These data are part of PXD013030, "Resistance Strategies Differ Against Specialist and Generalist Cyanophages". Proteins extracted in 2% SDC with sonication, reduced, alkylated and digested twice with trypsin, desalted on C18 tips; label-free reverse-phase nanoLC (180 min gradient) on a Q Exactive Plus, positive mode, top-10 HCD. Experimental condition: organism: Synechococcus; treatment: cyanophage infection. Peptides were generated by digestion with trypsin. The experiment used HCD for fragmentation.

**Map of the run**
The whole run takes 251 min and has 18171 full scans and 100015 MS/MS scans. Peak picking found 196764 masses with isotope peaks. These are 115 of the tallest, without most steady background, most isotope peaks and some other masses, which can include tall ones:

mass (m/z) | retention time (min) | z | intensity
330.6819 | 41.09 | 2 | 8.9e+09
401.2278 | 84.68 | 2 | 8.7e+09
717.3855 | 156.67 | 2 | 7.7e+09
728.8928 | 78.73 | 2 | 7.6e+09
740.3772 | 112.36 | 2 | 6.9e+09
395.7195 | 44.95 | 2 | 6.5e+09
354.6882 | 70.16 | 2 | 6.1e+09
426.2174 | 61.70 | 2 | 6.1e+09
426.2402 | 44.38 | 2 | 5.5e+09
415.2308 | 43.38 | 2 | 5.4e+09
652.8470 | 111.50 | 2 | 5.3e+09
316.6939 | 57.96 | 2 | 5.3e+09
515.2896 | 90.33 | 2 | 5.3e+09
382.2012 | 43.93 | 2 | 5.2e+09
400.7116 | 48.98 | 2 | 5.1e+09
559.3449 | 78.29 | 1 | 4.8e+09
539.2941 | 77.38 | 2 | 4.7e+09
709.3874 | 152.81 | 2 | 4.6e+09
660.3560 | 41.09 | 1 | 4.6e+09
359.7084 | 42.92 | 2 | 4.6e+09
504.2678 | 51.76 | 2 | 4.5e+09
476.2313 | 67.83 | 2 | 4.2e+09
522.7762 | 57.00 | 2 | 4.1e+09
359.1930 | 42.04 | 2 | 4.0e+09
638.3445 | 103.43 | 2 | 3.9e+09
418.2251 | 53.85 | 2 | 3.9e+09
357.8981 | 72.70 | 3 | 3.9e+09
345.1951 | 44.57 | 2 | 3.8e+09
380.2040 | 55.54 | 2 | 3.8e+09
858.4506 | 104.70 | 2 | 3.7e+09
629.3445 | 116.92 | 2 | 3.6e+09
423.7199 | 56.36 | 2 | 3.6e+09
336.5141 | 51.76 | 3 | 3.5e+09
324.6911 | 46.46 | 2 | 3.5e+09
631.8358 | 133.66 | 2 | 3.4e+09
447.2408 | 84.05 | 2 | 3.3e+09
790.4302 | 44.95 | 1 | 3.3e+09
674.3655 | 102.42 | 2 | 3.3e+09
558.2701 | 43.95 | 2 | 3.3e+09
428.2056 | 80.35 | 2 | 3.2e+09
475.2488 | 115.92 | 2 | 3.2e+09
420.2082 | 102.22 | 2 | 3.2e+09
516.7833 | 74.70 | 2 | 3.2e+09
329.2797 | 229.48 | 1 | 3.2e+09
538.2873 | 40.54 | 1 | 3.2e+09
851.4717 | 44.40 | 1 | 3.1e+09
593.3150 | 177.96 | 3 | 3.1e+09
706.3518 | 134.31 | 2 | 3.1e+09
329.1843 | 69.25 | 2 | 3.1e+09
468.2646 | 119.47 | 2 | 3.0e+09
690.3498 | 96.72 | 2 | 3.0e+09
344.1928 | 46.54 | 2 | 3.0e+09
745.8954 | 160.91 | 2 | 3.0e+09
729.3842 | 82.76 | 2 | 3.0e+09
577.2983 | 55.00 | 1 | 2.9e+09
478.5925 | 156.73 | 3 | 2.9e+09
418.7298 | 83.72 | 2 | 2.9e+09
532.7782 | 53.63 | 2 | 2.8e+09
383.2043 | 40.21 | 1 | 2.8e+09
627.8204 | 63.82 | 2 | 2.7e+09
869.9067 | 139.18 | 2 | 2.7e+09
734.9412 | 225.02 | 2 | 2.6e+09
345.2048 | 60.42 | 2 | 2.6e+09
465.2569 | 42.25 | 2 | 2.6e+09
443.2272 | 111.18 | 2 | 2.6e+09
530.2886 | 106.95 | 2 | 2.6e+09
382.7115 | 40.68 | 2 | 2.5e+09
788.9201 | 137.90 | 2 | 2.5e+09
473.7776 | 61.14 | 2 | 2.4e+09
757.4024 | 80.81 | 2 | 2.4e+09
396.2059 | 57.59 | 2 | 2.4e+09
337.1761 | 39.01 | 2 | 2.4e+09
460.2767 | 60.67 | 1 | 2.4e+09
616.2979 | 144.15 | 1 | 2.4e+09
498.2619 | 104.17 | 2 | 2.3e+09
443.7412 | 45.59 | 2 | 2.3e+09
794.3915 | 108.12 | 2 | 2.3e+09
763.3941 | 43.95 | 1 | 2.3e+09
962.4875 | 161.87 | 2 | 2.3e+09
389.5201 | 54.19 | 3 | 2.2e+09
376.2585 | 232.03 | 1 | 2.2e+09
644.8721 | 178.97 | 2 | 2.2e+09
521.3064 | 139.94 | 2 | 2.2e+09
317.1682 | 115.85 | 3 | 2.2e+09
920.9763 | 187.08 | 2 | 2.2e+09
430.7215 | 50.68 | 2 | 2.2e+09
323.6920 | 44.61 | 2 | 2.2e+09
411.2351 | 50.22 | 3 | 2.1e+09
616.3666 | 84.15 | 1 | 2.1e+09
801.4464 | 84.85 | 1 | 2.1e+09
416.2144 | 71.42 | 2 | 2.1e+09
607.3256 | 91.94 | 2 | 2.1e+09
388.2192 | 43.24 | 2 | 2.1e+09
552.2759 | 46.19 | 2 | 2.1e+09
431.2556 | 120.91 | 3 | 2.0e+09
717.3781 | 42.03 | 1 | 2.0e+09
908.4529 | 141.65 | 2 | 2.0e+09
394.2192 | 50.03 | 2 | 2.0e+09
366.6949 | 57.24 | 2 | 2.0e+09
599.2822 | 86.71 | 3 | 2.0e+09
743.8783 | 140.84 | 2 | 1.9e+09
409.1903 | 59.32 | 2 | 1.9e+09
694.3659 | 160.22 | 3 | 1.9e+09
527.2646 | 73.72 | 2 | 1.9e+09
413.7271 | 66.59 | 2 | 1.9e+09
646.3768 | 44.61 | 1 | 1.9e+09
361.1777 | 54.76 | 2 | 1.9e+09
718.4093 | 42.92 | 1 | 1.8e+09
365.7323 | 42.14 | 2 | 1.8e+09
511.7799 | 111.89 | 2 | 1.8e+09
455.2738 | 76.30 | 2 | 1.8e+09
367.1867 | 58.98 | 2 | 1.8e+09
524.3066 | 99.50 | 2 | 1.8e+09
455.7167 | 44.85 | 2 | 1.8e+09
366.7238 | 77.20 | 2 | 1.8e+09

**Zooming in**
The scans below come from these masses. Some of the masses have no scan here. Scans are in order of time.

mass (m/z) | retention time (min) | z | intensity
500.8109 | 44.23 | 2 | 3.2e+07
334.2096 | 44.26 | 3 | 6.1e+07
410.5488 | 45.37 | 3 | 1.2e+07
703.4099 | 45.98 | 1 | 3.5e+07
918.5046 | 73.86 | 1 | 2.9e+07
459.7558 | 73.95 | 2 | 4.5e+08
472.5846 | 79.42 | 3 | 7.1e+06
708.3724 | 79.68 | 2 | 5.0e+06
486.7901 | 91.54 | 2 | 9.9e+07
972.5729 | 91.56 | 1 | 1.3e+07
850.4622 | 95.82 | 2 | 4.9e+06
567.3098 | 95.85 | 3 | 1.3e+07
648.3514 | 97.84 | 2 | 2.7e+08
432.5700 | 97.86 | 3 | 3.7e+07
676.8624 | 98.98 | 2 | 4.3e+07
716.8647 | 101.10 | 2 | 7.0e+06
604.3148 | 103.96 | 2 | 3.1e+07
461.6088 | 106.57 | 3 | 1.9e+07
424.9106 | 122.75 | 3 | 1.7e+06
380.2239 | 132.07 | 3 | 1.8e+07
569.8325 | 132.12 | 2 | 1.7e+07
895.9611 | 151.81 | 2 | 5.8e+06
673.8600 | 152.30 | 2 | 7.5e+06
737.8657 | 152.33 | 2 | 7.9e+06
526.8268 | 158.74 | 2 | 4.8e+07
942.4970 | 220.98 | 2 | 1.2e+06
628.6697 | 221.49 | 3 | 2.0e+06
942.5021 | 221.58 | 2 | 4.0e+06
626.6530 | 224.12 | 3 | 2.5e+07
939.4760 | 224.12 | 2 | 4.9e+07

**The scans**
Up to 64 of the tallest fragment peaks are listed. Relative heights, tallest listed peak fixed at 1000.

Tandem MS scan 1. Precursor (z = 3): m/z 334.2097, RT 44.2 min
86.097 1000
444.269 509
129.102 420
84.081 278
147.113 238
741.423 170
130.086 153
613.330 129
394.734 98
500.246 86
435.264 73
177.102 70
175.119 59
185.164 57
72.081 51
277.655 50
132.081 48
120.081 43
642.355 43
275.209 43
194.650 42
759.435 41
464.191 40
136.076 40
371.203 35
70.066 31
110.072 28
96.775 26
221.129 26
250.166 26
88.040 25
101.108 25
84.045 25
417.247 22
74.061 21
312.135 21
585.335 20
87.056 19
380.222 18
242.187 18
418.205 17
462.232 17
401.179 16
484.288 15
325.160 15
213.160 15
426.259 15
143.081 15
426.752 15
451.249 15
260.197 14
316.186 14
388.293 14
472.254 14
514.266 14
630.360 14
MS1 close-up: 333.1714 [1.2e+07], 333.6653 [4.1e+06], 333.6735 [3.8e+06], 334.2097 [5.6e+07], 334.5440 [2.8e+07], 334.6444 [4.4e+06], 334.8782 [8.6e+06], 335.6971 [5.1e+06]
Peak labels: 147.113 y1 +K; 74.061 y1++; 275.209 y2 +K; 388.293 y3 +L; 194.650 y3++; 394.734 y6++ +RDE; 444.269 y7++ +V; 213.160 b2 +IV; 484.288 b4 +RD; 613.330 b5 +E; 129.102 y1-H2O; 130.086 y1-NH3; 250.166 y4-H2O++; 435.264 y7-H2O++; 185.164 a2; 585.335 a5; 242.187 internal LK; 371.203 internal VRD; 401.179 internal RDE; 500.246 internal VRDE; 72.081 imm. V; 84.045 imm. E-H2O; 84.081 imm. K-NH3; 86.097 imm. L/I; 88.040 imm. D; 101.108 imm. K
Putative IDs:
1. IVRDELKK (99%)

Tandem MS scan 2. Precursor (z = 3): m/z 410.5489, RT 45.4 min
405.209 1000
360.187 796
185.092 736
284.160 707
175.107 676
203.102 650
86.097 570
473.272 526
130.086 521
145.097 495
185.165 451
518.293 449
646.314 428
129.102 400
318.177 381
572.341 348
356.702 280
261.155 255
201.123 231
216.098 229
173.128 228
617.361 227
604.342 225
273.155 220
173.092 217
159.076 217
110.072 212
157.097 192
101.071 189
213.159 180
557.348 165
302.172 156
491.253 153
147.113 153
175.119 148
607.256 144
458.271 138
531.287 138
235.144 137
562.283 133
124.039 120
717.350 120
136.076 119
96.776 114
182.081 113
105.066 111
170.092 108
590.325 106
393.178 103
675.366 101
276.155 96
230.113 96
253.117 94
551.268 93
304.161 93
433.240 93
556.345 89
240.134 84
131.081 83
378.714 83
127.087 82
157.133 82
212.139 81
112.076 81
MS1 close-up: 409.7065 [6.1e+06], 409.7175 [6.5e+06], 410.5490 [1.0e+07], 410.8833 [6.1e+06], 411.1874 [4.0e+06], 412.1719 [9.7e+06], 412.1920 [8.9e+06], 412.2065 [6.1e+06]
Peak labels: 147.113 y1 +K; 433.240 y5; 562.283 y6 +E; 675.366 y7 +L; 551.268 y11++; 129.102 y1-H2O; 130.086 y1-NH3; 173.092 y4-NH3++; 86.097 imm. L/I; 110.072 imm. H
Putative IDs:
1. KASMHLEAGASK (80%)

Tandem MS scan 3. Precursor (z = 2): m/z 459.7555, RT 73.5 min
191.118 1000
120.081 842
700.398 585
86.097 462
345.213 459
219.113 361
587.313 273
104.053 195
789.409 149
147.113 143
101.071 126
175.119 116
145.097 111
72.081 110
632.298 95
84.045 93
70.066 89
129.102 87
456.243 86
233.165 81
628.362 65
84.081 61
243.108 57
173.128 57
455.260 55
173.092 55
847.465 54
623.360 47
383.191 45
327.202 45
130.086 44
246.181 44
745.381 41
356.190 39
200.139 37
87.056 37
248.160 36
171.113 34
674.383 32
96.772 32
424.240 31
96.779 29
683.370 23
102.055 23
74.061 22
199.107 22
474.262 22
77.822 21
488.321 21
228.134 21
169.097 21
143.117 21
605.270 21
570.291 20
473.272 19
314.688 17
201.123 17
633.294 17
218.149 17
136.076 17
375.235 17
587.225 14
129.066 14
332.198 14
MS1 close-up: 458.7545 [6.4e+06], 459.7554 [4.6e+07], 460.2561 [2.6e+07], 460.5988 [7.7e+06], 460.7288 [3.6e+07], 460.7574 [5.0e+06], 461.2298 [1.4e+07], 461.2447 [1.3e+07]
Peak labels: 147.113 y1 +K; 248.160 y2 +T; 345.213 y3 +P; 473.272 y4 +Q; 587.313 y5 +N; 700.398 y6 +L; 847.465 y7 +F; 424.240 y7++; 219.113 b2 +AF; 332.198 b3 +L; 129.102 y1-H2O; 130.086 y1-NH3; 327.202 y3-H2O; 455.260 y4-H2O; 456.243 y4-NH3; 228.134 y4-H2O++; 570.291 y5-NH3; 683.370 y6-NH3; 191.118 a2; 171.113 internal PT-CO; 199.107 internal PT; 243.108 internal NQ; 356.190 internal LNQ; 70.066 imm. P; 74.061 imm. T; 84.045 imm. Q-NH3; 84.081 imm. K-NH3; 86.097 imm. L/I; 87.056 imm. N; 101.071 imm. Q; 120.081 imm. F
Putative IDs:
1. AFLNQPTK (99%)

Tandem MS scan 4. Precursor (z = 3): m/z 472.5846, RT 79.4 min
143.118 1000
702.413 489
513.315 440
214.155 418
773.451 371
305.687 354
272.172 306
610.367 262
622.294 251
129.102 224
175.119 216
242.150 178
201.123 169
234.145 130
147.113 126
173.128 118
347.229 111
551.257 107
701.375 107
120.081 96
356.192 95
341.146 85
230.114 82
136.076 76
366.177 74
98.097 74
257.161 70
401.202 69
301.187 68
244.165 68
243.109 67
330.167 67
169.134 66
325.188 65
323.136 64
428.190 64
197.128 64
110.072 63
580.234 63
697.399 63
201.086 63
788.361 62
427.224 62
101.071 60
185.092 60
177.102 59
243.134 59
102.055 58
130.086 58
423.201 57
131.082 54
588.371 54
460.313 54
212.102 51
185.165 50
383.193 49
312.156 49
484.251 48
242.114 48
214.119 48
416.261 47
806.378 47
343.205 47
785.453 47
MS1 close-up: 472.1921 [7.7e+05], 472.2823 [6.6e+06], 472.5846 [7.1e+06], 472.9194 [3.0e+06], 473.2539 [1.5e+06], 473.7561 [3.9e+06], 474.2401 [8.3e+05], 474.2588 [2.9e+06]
Peak labels: 175.119 y1 +R; 416.261 y3 +IQ; 513.315 y4 +P; 257.161 y4++; 610.367 y5 +P; 305.687 y5++; 697.399 y6 +S; 366.177 b3 +DIH; 423.201 b4 +G; 212.102 b4++; 551.257 b5 +Q; 622.294 b6 +A; 806.378 b8 +PS; 788.361 b8-H2O; 201.123 a2; 101.071 imm. Q; 110.072 imm. H
Putative IDs:
1. DIHGQAPSPPIQR (99%)

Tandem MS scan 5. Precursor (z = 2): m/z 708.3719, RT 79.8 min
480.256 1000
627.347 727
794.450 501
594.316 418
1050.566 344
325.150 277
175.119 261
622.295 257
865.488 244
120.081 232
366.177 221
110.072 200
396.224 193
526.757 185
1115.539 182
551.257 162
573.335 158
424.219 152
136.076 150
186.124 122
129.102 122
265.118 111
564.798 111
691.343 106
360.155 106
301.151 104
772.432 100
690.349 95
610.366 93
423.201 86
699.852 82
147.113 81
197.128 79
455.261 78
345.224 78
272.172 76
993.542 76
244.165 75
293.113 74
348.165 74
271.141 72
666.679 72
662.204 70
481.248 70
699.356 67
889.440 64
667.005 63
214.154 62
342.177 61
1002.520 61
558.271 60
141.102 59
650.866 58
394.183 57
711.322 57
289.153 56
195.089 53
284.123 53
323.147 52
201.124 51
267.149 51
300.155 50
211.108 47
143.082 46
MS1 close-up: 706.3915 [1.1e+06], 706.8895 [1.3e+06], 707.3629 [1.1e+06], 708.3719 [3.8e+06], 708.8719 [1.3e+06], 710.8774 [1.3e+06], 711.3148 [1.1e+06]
Same neutral mass as scan 4, in a different charge state and at about the same time. The peaks in common include scan 4's b3, b4, b5, b6, y1 and y5.
Peak labels: 175.119 y1 +R; 610.366 y5; 794.450 y7 +PS; 865.488 y8 +A; 993.542 y9 +Q; 1050.566 y10 +G; 594.316 y11++ +H; 650.866 y12++ +I; 366.177 b3 +DIH; 423.201 b4 +G; 551.257 b5 +Q; 622.295 b6 +A; 211.108 b2-H2O; 348.165 b3-H2O; 201.124 a2; 699.852 precursor-NH3++; 323.147 internal HGQ; 394.183 internal HGQA; 110.072 imm. H
Putative IDs:
1. DIHGQAPSPPIQR (99%)

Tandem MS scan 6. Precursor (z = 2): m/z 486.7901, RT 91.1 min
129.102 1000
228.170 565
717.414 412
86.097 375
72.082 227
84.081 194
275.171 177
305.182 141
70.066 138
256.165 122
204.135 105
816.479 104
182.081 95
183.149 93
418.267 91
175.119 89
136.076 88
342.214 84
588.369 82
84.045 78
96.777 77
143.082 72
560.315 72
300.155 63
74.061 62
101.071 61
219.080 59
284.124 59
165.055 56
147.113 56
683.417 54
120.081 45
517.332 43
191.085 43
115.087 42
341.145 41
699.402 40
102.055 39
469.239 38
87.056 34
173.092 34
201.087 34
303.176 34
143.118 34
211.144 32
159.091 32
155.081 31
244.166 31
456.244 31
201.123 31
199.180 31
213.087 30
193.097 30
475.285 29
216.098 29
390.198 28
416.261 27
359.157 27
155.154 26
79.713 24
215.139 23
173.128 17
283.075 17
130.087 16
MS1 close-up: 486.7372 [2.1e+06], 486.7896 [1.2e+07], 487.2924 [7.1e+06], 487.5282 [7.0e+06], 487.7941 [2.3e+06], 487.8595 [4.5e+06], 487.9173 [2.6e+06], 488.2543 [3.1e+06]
Peak labels: 147.113 y1 +K; 204.135 y2 +G; 305.182 y3 +T; 418.267 y4 +L; 517.332 y5 +V; 588.369 y6 +A; 717.414 y7 +E; 816.479 y8 +V; 256.165 b2 +[+57.0215]-VV; 456.244 b4 +EA; 130.087 y1-NH3; 201.123 y4-NH3++; 699.402 y7-H2O; 129.102 a1; 228.170 a2; 173.092 internal EA-CO; 201.087 internal EA; 215.139 internal LT; 300.155 internal VEA; 72.082 imm. V; 74.061 imm. T; 84.045 imm. E-H2O; 84.081 imm. K-NH3; 86.097 imm. L/I; 102.055 imm. E
Putative IDs:
1. [+57.0215]-VVEAVLTGK (80%)

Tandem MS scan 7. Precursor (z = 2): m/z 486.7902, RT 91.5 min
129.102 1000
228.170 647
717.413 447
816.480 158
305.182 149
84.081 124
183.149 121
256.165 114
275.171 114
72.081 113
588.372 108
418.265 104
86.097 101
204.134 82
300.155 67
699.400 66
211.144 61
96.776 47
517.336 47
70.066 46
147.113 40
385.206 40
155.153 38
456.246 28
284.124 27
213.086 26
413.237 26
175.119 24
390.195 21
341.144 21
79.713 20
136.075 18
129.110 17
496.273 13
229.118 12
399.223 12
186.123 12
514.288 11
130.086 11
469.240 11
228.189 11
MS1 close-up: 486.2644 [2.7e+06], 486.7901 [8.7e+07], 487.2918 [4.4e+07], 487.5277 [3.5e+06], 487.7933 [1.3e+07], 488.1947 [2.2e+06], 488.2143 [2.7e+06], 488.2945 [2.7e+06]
Peak labels: 147.113 y1 +K; 204.134 y2 +G; 305.182 y3 +T; 418.265 y4 +L; 517.336 y5 +V; 588.372 y6 +A; 717.413 y7 +E; 816.480 y8 +V; 256.165 b2 +[+57.0215]-VV; 385.206 b3 +E; 456.246 b4 +A; 130.086 y1-NH3; 186.123 y2-H2O; 699.400 y7-H2O; 129.102 a1; 228.170 a2; 229.118 internal VE; 300.155 internal VEA; 399.223 internal VEAV; 413.237 internal EAVL; 72.081 imm. V; 84.081 imm. K-NH3; 86.097 imm. L/I
Putative IDs:
1. [+57.0215]-VVEAVLTGK (85%)

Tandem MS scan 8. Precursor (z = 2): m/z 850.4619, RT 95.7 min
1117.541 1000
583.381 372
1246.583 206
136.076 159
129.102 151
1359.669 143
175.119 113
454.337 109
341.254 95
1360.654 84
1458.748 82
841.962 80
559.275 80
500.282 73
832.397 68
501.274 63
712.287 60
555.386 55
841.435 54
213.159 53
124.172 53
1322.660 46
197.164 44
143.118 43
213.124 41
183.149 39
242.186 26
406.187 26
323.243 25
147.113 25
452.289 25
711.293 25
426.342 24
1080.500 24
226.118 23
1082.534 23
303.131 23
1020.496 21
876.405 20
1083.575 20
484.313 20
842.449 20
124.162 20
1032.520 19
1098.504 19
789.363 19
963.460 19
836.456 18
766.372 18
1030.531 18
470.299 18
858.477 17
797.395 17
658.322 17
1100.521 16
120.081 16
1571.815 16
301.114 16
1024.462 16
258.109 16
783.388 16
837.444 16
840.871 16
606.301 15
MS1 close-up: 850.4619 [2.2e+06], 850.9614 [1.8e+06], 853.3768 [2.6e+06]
Peak labels: 175.119 y1 +R; 406.187 y3 +AC[+57.0215]; 606.301 y5 +TV; 963.460 y8 +TQQ; 1020.496 y9 +G; 1117.541 y10 +P; 559.275 y10++; 1246.583 y11 +E; 1359.669 y12 +L; 1458.748 y13 +V; 1571.815 y14 +L; 242.186 b2 +KL; 341.254 b3 +V; 454.337 b4 +L; 583.381 b5 +E; 1100.521 y10-NH3; 323.243 b3-H2O; 426.342 a4; 555.386 a5; 213.159 internal LV
Putative IDs:
1. KLVLEPGTQQTVAC[+57.0215]R (99%)

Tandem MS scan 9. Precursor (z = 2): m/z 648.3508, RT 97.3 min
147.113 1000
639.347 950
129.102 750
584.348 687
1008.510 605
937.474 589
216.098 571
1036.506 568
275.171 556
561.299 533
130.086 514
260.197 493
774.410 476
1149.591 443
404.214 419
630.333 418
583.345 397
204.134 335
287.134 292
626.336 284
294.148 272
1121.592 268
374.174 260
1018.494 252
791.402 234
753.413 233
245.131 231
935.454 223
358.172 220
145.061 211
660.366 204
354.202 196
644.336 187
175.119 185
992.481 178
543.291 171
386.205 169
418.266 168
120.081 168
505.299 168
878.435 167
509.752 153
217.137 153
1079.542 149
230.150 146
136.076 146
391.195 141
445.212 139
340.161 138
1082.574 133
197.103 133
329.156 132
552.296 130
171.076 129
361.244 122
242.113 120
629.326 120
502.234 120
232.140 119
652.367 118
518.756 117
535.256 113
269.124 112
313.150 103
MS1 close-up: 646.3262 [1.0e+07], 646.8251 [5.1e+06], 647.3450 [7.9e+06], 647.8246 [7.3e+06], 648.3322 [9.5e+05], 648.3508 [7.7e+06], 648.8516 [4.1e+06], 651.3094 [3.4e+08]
Peak labels: 147.113 y1 +K; 260.197 y2 +L; 361.244 y3 +T; 418.266 y4 +G; 505.299 y5 +S; 652.367 y6 +F; 753.413 y7 +T; 1082.574 y10 +DTI; 329.156 b3 +GRD; 543.291 b5 +TI; 644.336 b6 +T; 791.402 b7 +F; 878.435 b8 +S; 935.454 b9 +G; 1036.506 b10 +T; 518.756 b10++; 1149.591 b11 +L; 129.102 y1-H2O; 130.086 y1-NH3; 197.103 b2-NH3; 1018.494 b10-H2O; 509.752 b10-H2O++; 1008.510 a10; 1121.592 a11; 639.347 precursor-H2O++; 120.081 imm. F
Putative IDs:
1. GRDTITFSGTLK (99%)

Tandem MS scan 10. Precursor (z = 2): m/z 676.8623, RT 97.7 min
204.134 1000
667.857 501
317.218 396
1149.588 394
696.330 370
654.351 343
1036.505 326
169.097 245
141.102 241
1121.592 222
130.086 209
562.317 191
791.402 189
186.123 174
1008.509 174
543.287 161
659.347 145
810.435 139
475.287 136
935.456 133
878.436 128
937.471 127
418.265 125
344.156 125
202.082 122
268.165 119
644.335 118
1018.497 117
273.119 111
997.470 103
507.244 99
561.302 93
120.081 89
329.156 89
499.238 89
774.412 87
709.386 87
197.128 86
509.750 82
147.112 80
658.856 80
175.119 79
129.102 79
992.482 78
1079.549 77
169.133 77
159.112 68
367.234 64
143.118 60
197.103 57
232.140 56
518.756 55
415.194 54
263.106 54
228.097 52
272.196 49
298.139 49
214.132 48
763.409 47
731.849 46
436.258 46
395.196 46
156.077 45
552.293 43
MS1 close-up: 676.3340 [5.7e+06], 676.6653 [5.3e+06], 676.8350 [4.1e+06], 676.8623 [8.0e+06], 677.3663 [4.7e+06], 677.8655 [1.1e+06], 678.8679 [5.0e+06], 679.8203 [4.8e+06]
Peak labels: none made
Putative IDs: no reliable match

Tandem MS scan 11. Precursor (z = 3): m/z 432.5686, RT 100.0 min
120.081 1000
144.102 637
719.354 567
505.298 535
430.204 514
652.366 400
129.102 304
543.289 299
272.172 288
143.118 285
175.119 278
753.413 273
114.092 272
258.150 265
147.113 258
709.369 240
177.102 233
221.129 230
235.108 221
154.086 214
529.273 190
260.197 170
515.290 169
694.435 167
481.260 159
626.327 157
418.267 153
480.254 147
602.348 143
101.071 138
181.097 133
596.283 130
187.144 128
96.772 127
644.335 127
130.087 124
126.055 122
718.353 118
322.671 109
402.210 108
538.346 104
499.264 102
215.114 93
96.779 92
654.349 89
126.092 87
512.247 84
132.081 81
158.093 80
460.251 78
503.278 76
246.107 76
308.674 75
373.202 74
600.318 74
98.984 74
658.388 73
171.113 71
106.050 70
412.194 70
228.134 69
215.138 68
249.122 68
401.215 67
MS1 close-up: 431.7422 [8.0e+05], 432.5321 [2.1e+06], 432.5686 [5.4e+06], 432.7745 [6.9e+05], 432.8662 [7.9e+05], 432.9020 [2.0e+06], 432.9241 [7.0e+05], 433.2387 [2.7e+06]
Same neutral mass as scan 9, in a different charge state, but 3 min later. Shared peaks include scan 9's b5, b6, y1, y2, y4, y5, y6 and y7.
Peak labels: 147.113 y1 +K; 260.197 y2 +L; 418.267 y4 +GT; 505.298 y5 +S; 652.366 y6 +F; 753.413 y7 +T; 430.204 b4; 543.289 b5 +I; 644.335 b6 +T; 322.671 b6++; 129.102 y1-H2O; 130.087 y1-NH3; 412.194 b4-H2O; 626.327 b6-H2O; 402.210 a4; 515.290 a5; 246.107 internal SGT; 120.081 imm. F
Putative IDs:
1. GRDTITFSGTLK (99%)

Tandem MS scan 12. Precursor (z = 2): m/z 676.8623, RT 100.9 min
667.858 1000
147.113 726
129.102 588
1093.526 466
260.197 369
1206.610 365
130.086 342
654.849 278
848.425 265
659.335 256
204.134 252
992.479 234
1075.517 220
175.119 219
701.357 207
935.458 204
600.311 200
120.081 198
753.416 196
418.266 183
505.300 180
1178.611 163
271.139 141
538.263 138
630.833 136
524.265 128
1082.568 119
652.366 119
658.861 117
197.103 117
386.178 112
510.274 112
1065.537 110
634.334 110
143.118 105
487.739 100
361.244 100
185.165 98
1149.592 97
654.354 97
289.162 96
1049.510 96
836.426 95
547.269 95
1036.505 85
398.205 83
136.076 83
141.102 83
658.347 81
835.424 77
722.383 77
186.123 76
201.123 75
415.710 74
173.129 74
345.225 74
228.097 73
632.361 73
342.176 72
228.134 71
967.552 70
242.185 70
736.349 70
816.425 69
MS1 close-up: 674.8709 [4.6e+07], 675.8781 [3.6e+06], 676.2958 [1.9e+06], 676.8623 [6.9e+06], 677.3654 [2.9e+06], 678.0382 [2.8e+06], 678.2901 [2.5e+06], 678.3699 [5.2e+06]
Relative to scan 9, the neutral mass is about 57.02 Da heavier. Shared peaks include scan 9's y1, y2, y3, y4, y5, y6, y7 and y10. Shifted by that mass: scan 9's b3 to 386.178, b5 to 600.311, b6 to 701.357, b7 to 848.425, b8 to 935.458.
Peak labels: 147.113 y1 +K; 260.197 y2 +L; 361.244 y3 +T; 418.266 y4 +G; 505.300 y5 +S; 652.366 y6 +F; 753.416 y7 +T; 967.552 y9 +TI; 1082.568 y10 +D; 386.178 b3 +[+57.0215]-GRD; 600.311 b5 +TI; 701.357 b6 +T; 848.425 b7 +F; 935.458 b8 +S; 992.479 b9 +G; 1093.526 b10 +T; 547.269 b10++; 1206.610 b11 +L; 129.102 y1-H2O; 130.086 y1-NH3; 242.185 y2-H2O; 1065.537 y10-NH3; 342.176 b6-H2O++; 415.710 b7-H2O++; 487.739 b9-H2O++; 1075.517 b10-H2O; 538.263 b10-H2O++; 1178.611 a11; 667.858 precursor-H2O++; 120.081 imm. F
Putative IDs:
1. [+57.0215]-GRDTITFSGTLK (50%)
2. GRD[+57.0215]TITFSGTLK (15%)

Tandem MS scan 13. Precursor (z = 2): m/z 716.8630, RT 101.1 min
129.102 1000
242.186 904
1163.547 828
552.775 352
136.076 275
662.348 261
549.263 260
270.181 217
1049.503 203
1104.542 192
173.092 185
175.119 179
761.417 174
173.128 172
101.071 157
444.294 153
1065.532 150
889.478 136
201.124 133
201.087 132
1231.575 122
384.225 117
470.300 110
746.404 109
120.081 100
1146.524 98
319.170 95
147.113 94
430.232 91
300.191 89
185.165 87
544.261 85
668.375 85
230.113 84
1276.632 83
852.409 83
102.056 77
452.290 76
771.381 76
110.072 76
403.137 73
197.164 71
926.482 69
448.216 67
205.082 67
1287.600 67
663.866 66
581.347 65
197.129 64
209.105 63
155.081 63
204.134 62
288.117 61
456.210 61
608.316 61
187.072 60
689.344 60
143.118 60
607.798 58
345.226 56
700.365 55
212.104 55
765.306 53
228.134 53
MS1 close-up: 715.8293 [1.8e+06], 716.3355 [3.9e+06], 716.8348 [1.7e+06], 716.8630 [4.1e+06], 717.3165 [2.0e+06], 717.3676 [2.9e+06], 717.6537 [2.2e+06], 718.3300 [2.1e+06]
Peak labels: 175.119 y1 +R; 319.170 y3 +SG; 448.216 y4 +E; 549.263 y5 +T; 662.348 y6 +I; 761.417 y7 +V; 889.478 y8 +Q; 1049.503 y9 +C[+57.0215]; 1163.547 y10 +N; 1276.632 y11 +I; 270.181 b2 +[+57.0215]-VI; 384.225 b3 +N; 544.261 b4 +C[+57.0215]; 771.381 b6 +QV; 1146.524 y10-NH3; 129.102 a1; 242.186 a2; 228.134 internal IN; 403.137 internal NC[+57.0215]Q; 101.071 imm. Q; 102.056 imm. E
Putative IDs:
1. [+57.0215]-VINC[+57.0215]QVITESGR (80%)

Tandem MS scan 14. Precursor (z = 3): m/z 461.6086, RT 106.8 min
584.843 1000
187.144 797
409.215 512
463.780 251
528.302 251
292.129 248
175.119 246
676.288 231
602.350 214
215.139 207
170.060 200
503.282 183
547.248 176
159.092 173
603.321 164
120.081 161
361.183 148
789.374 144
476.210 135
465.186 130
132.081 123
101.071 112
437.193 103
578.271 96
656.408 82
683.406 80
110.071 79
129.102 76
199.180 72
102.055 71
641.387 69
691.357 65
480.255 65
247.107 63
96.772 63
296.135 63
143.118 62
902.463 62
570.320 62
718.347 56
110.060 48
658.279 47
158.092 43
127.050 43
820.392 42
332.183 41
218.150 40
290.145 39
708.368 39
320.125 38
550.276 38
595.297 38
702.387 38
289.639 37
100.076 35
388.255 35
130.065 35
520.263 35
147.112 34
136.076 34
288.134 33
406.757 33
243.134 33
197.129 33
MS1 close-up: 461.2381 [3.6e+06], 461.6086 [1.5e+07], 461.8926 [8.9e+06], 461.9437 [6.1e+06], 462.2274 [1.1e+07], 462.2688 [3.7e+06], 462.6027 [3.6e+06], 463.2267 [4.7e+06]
Peak labels: 175.119 y1 +R; 656.408 y6; 406.757 y7++ +R; 463.780 y8++ +N; 528.302 y9++ +E; 584.843 y10++ +L; 641.387 y11++ +L; 215.139 b2 +TL; 158.092 y1-NH3; 197.129 b2-H2O; 187.144 a2; 102.055 imm. E
Putative IDs:
1. TLLENRPVTALR (99%)

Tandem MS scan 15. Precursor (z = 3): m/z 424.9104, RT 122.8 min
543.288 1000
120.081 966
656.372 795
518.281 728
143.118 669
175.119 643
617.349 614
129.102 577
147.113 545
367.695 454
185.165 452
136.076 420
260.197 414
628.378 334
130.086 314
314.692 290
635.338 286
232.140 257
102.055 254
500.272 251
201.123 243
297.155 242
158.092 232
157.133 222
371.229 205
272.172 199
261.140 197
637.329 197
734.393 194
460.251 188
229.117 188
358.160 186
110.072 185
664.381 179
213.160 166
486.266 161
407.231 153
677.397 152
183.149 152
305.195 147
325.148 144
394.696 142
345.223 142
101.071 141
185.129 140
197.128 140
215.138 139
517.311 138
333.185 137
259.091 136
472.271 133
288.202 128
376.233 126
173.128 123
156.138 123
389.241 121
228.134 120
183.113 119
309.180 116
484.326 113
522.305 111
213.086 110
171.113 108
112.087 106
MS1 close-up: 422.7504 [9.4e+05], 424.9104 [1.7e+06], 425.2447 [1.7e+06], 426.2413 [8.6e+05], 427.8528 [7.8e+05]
Peak labels: 147.113 y1 +K; 260.197 y2 +L; 389.241 y3 +E; 518.281 y4 +E; 617.349 y5 +V; 309.180 y5++; 486.266 b4; 543.288 b5 +G; 656.372 b6 +L; 129.102 y1-H2O; 130.086 y1-NH3; 371.229 y3-H2O; 500.272 y4-H2O; 628.378 a6; 358.160 internal VEE; 102.055 imm. E; 112.087 imm. R-NH3
Putative IDs:
1. TRVEGLVEELK (98%)

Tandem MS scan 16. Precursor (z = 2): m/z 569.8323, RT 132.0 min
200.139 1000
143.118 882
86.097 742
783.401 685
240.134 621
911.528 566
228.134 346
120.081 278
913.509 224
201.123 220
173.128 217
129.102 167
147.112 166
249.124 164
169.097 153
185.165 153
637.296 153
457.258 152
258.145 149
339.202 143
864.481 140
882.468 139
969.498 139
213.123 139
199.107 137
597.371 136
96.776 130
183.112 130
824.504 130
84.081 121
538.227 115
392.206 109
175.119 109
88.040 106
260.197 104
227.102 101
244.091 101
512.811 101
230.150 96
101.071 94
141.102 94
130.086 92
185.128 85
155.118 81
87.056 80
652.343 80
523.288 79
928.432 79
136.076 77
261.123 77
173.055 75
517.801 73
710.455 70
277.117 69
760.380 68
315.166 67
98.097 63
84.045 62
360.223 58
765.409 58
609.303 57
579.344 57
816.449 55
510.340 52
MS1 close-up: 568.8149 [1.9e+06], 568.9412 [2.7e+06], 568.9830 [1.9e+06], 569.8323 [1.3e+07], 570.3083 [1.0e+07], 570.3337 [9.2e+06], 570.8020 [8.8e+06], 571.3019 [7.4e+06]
Peak labels: 147.112 y1 +K; 260.197 y2 +L; 510.340 y4 +HL; 597.371 y5 +S; 710.455 y6 +L; 824.504 y7 +N; 911.528 y8 +S; 512.811 y9++ +L; 228.134 b2 +NL; 315.166 b3 +S; 129.102 y1-H2O; 130.086 y1-NH3; 87.056 a1; 200.139 a2; 84.081 imm. K-NH3; 86.097 imm. L/I
Putative IDs:
1. NLSNLSHLLK (99%)

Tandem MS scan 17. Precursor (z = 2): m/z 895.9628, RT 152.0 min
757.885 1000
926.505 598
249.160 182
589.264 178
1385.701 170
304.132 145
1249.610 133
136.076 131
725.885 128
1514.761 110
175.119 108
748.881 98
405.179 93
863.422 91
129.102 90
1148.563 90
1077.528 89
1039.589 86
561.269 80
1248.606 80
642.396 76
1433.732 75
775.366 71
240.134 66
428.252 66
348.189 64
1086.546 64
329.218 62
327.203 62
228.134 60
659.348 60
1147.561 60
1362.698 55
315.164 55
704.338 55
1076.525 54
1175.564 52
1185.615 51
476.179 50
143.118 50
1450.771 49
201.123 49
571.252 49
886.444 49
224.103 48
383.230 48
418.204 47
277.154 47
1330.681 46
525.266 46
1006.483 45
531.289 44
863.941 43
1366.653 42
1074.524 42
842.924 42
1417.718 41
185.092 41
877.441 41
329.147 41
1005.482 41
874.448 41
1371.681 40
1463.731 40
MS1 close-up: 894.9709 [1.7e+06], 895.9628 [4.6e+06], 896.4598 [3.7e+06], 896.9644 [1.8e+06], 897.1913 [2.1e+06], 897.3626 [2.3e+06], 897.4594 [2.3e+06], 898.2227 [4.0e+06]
Peak labels: 175.119 y1 +R; 418.204 y3 +QD; 531.289 y4 +I; 659.348 y5 +Q; 926.505 y8 +PGL; 1039.589 y9 +L; 1330.681 y12 +GSM[+15.9949]; 1417.718 y13 +S; 1514.761 y14 +P; 757.885 y14++; 277.154 b2 +YI; 1450.771 y14-CH4SO; 725.885 y14-CH4SO++; 748.881 y14-H2O++; 249.160 a2; 185.092 internal PS; 329.147 internal PSGS; 405.179 internal GSM[+15.9949]L; 476.179 internal PSGSM[+15.9949]; 589.264 internal PSGSM[+15.9949]L; 136.076 imm. Y
Putative IDs:
1. YIPSGSM[+15.9949]LPGLQIQDR (99%)

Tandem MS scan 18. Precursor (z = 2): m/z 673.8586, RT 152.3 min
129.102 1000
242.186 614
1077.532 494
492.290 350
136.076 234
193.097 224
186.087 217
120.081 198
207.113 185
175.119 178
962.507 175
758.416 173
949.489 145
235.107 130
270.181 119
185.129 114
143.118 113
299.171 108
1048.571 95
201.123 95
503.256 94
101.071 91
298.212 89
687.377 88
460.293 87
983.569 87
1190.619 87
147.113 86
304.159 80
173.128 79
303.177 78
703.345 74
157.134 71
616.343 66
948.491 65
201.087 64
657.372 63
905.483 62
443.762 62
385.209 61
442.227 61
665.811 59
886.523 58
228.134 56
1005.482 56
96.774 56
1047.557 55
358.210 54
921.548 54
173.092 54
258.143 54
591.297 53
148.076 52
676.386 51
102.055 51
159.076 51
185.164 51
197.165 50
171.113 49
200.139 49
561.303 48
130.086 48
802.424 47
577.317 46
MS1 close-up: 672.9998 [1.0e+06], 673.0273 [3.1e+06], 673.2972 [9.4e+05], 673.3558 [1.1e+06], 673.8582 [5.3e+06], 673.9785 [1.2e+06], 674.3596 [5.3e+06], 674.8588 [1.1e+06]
Peak labels: 175.119 y1 +R; 303.177 y2 +Q; 503.256 y4 +AE; 616.343 y5 +I; 687.377 y6 +A; 758.416 y7 +A; 905.483 y8 +F; 962.507 y9 +G; 1077.532 y10 +D; 1190.619 y11 +I; 270.181 b2 +[+57.0215]-VI; 385.209 b3 +D; 442.227 b4 +G; 129.102 a1; 242.186 a2; 157.134 internal AI-CO; 173.092 internal AE-CO; 185.129 internal AI; 201.087 internal AE; 101.071 imm. Q; 102.055 imm. E; 120.081 imm. F
Putative IDs:
1. [+57.0215]-VIDGFAAIAEQR (85%)

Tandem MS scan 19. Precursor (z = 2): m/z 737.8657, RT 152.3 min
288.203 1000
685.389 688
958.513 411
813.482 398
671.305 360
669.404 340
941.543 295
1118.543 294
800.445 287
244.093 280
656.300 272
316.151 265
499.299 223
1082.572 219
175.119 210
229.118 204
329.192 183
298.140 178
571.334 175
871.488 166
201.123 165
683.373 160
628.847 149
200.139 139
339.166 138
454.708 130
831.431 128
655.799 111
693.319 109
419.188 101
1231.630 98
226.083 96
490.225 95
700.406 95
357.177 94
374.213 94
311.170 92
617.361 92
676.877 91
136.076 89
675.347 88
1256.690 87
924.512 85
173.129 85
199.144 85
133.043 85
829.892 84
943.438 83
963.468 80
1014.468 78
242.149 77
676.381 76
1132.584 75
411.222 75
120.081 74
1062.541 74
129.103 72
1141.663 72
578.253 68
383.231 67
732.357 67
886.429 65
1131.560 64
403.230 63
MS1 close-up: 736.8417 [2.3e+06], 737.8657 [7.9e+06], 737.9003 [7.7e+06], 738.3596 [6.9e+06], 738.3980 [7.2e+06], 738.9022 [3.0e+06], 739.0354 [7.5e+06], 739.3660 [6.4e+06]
Peak labels: 175.119 y1 +R; 329.192 y3 +GP; 499.299 y5 +GI; 669.404 y7 +GI; 800.445 y8 +M; 871.488 y9 +A; 958.513 y10 +S; 1118.543 y11 +C[+57.0215]; 1231.630 y12 +L; 244.093 b2 +EN; 357.177 b3 +L; 226.083 b2-H2O; 339.166 b3-H2O; 133.043 imm. C(cam)
Putative IDs:
1. ENLC[+57.0215]SAMGIGIGPR (90%)

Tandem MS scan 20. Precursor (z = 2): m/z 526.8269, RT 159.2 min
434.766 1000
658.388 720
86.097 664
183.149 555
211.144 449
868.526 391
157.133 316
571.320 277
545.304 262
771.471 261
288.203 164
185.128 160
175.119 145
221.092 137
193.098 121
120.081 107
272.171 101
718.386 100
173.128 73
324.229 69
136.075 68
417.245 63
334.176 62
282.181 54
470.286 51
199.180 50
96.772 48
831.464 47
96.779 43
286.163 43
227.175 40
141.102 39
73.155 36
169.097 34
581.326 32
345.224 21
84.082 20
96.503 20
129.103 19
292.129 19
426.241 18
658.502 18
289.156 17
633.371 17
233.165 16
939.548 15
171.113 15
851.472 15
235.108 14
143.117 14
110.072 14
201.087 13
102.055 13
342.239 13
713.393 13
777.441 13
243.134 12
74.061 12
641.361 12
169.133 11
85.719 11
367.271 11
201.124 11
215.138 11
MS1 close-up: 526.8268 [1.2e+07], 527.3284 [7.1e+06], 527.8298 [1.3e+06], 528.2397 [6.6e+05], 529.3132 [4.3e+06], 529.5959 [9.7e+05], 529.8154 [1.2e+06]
Peak labels: 175.119 y1 +R; 288.203 y2 +L; 417.245 y3 +E; 545.304 y4 +Q; 658.388 y5 +L; 771.471 y6 +L; 868.526 y7 +P; 434.766 y7++; 470.286 y8++ +A; 185.128 b2 +LA; 282.181 b3 +P; 641.361 y5-NH3; 157.133 a2; 141.102 internal AP-CO; 169.097 internal AP; 183.149 internal PL-CO; 199.180 internal LL-CO; 211.144 internal PL; 215.138 internal EL-CO; 227.175 internal LL; 243.134 internal EL; 324.229 internal PLL; 581.326 internal PLLQE; 86.097 imm. L/I; 102.055 imm. E
Putative IDs:
1. LAPLLQELR (99%)

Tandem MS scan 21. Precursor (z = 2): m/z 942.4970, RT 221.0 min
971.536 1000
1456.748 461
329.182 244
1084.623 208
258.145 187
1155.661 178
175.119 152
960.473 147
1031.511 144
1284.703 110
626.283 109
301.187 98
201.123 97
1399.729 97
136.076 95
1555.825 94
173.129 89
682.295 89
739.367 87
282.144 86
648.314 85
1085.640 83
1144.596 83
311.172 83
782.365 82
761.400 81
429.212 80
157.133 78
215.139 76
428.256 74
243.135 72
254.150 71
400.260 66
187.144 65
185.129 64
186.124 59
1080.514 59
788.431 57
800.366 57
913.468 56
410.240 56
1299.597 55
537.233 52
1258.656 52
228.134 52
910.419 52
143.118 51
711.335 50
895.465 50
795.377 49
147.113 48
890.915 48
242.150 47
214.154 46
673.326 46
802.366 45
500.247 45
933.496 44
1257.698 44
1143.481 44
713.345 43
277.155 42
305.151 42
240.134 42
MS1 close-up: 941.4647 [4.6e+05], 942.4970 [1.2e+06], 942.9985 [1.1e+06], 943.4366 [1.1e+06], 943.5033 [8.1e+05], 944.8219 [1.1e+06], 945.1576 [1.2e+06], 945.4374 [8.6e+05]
Peak labels: 175.119 y1 +R; 648.314 y5; 761.400 y6 +L; 971.536 y8 +PI; 1084.623 y9 +L; 1155.661 y10 +A; 1284.703 y11 +E; 1399.729 y12 +D; 1456.748 y13 +G; 1555.825 y14 +V; 201.123 b2 +SL; 258.145 b3 +G; 329.182 b4 +A; 428.256 b5 +V; 913.468 b10; 240.134 b3-H2O; 311.172 b4-H2O; 410.240 b5-H2O; 711.335 b8-H2O; 782.365 b9-H2O; 173.129 a2; 301.187 a4; 933.496 precursor-H2O++; 157.133 internal AL-CO; 185.129 internal AL; 228.134 internal GAV; 242.150 internal LGA
Putative IDs:
1. SLGAVGDEALPILC[+57.0215]EALR (99%)

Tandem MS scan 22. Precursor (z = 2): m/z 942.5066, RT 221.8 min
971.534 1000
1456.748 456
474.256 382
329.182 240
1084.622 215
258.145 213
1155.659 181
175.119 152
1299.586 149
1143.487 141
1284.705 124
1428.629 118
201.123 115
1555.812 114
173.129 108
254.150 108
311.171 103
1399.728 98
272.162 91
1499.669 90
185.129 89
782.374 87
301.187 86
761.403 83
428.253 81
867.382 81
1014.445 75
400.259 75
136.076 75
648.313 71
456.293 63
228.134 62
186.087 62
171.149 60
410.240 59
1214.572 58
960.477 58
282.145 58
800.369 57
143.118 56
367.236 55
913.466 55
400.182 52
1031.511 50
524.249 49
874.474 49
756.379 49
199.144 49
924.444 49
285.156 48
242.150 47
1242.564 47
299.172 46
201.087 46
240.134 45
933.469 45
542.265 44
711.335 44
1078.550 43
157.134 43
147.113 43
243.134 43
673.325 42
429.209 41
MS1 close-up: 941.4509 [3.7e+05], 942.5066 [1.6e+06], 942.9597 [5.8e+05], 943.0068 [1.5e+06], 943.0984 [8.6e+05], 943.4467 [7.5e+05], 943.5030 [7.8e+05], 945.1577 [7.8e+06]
The same precursor as scan 21. Recurring here: scan 21's y6, y8, y9, y10, y11, y12, y13 and y14.
Peak labels: 175.119 y1 +R; 648.313 y5; 761.403 y6 +L; 874.474 y7 +I; 971.534 y8 +P; 1084.622 y9 +L; 1155.659 y10 +A; 1284.705 y11 +E; 1399.728 y12 +D; 1456.748 y13 +G; 1555.812 y14 +V; 201.123 b2 +SL; 258.145 b3 +G; 329.182 b4 +A; 428.253 b5 +V; 800.369 b9; 913.466 b10 +L; 240.134 b3-H2O; 311.171 b4-H2O; 410.240 b5-H2O; 711.335 b8-H2O; 782.374 b9-H2O; 173.129 a2; 301.187 a4; 400.259 a5; 157.134 internal AL-CO; 185.129 internal AL; 201.087 internal EA; 228.134 internal GAV; 242.150 internal LGA; 285.156 internal GAVG
Putative IDs:
1. SLGAVGDEALPILC[+57.0215]EALR (90%)

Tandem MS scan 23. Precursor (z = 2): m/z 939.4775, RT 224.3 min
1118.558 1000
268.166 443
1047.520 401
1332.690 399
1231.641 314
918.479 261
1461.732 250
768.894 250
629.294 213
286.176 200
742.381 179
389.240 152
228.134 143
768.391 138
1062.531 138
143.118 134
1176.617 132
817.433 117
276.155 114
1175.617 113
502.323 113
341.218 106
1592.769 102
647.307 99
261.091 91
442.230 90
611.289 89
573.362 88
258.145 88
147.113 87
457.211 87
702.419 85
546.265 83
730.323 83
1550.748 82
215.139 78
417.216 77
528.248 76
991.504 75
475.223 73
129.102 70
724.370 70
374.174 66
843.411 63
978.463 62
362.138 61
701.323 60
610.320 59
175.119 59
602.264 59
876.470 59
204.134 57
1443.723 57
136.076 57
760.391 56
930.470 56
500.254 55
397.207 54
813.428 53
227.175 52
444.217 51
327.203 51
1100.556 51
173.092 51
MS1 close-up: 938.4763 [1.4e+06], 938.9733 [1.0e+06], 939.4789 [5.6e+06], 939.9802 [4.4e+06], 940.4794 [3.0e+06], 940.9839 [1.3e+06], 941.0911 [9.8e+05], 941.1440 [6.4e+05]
Peak labels: 147.113 y1 +K; 276.155 y2 +E; 389.240 y3 +I; 502.323 y4 +L; 573.362 y5 +A; 817.433 y7 +DE; 918.479 y8 +T; 1047.520 y9 +E; 1118.558 y10 +A; 1231.641 y11 +I; 1332.690 y12 +T; 1461.732 y13 +E; 1592.769 y14 +M; 173.092 b2 +AT; 286.176 b3 +L; 417.216 b4 +M; 546.265 b5 +E; 647.307 b6 +T; 760.391 b7 +I; 129.102 y1-H2O; 258.145 y2-H2O; 1100.556 y10-H2O; 1443.723 y13-H2O; 268.166 b3-H2O; 528.248 b5-H2O; 629.294 b6-H2O; 742.381 b7-H2O; 930.470 precursor-H2O++; 215.139 internal TL; 227.175 internal LI; 261.091 internal ME; 362.138 internal MET; 374.174 internal LME; 475.223 internal TLME
Putative IDs:
1. ATLMETIAETDEALIEK (99%)

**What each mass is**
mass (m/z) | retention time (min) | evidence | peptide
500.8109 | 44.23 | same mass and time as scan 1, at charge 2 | IVRDELKK
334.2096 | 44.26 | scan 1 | IVRDELKK
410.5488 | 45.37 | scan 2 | KASMHLEAGASK (uncertain)
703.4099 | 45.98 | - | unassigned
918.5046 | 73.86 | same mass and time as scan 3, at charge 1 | AFLNQPTK
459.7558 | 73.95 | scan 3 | AFLNQPTK
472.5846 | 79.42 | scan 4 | DIHGQAPSPPIQR
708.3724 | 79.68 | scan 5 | DIHGQAPSPPIQR
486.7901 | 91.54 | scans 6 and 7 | [+57.0215]-VVEAVLTGK
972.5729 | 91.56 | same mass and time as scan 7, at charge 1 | [+57.0215]-VVEAVLTGK
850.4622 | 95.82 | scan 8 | KLVLEPGTQQTVAC[+57.0215]R
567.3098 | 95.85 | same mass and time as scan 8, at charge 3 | KLVLEPGTQQTVAC[+57.0215]R
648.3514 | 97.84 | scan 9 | GRDTITFSGTLK
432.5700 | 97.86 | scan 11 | GRDTITFSGTLK
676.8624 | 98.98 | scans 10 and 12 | [+57.0215]-GRDTITFSGTLK (uncertain)
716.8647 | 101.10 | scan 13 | [+57.0215]-VINC[+57.0215]QVITESGR (uncertain)
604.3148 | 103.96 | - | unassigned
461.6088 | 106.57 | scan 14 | TLLENRPVTALR
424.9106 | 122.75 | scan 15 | TRVEGLVEELK
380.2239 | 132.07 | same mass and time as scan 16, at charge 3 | NLSNLSHLLK
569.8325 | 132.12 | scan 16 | NLSNLSHLLK
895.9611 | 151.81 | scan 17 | YIPSGSM[+15.9949]LPGLQIQDR
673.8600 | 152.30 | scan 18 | [+57.0215]-VIDGFAAIAEQR
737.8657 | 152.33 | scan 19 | ENLC[+57.0215]SAMGIGIGPR
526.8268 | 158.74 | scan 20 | LAPLLQELR
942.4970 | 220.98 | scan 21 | SLGAVGDEALPILC[+57.0215]EALR
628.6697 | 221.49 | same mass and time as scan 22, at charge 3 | SLGAVGDEALPILC[+57.0215]EALR
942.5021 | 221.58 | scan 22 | SLGAVGDEALPILC[+57.0215]EALR
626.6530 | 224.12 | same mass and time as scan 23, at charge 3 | ATLMETIAETDEALIEK
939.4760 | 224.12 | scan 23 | ATLMETIAETDEALIEK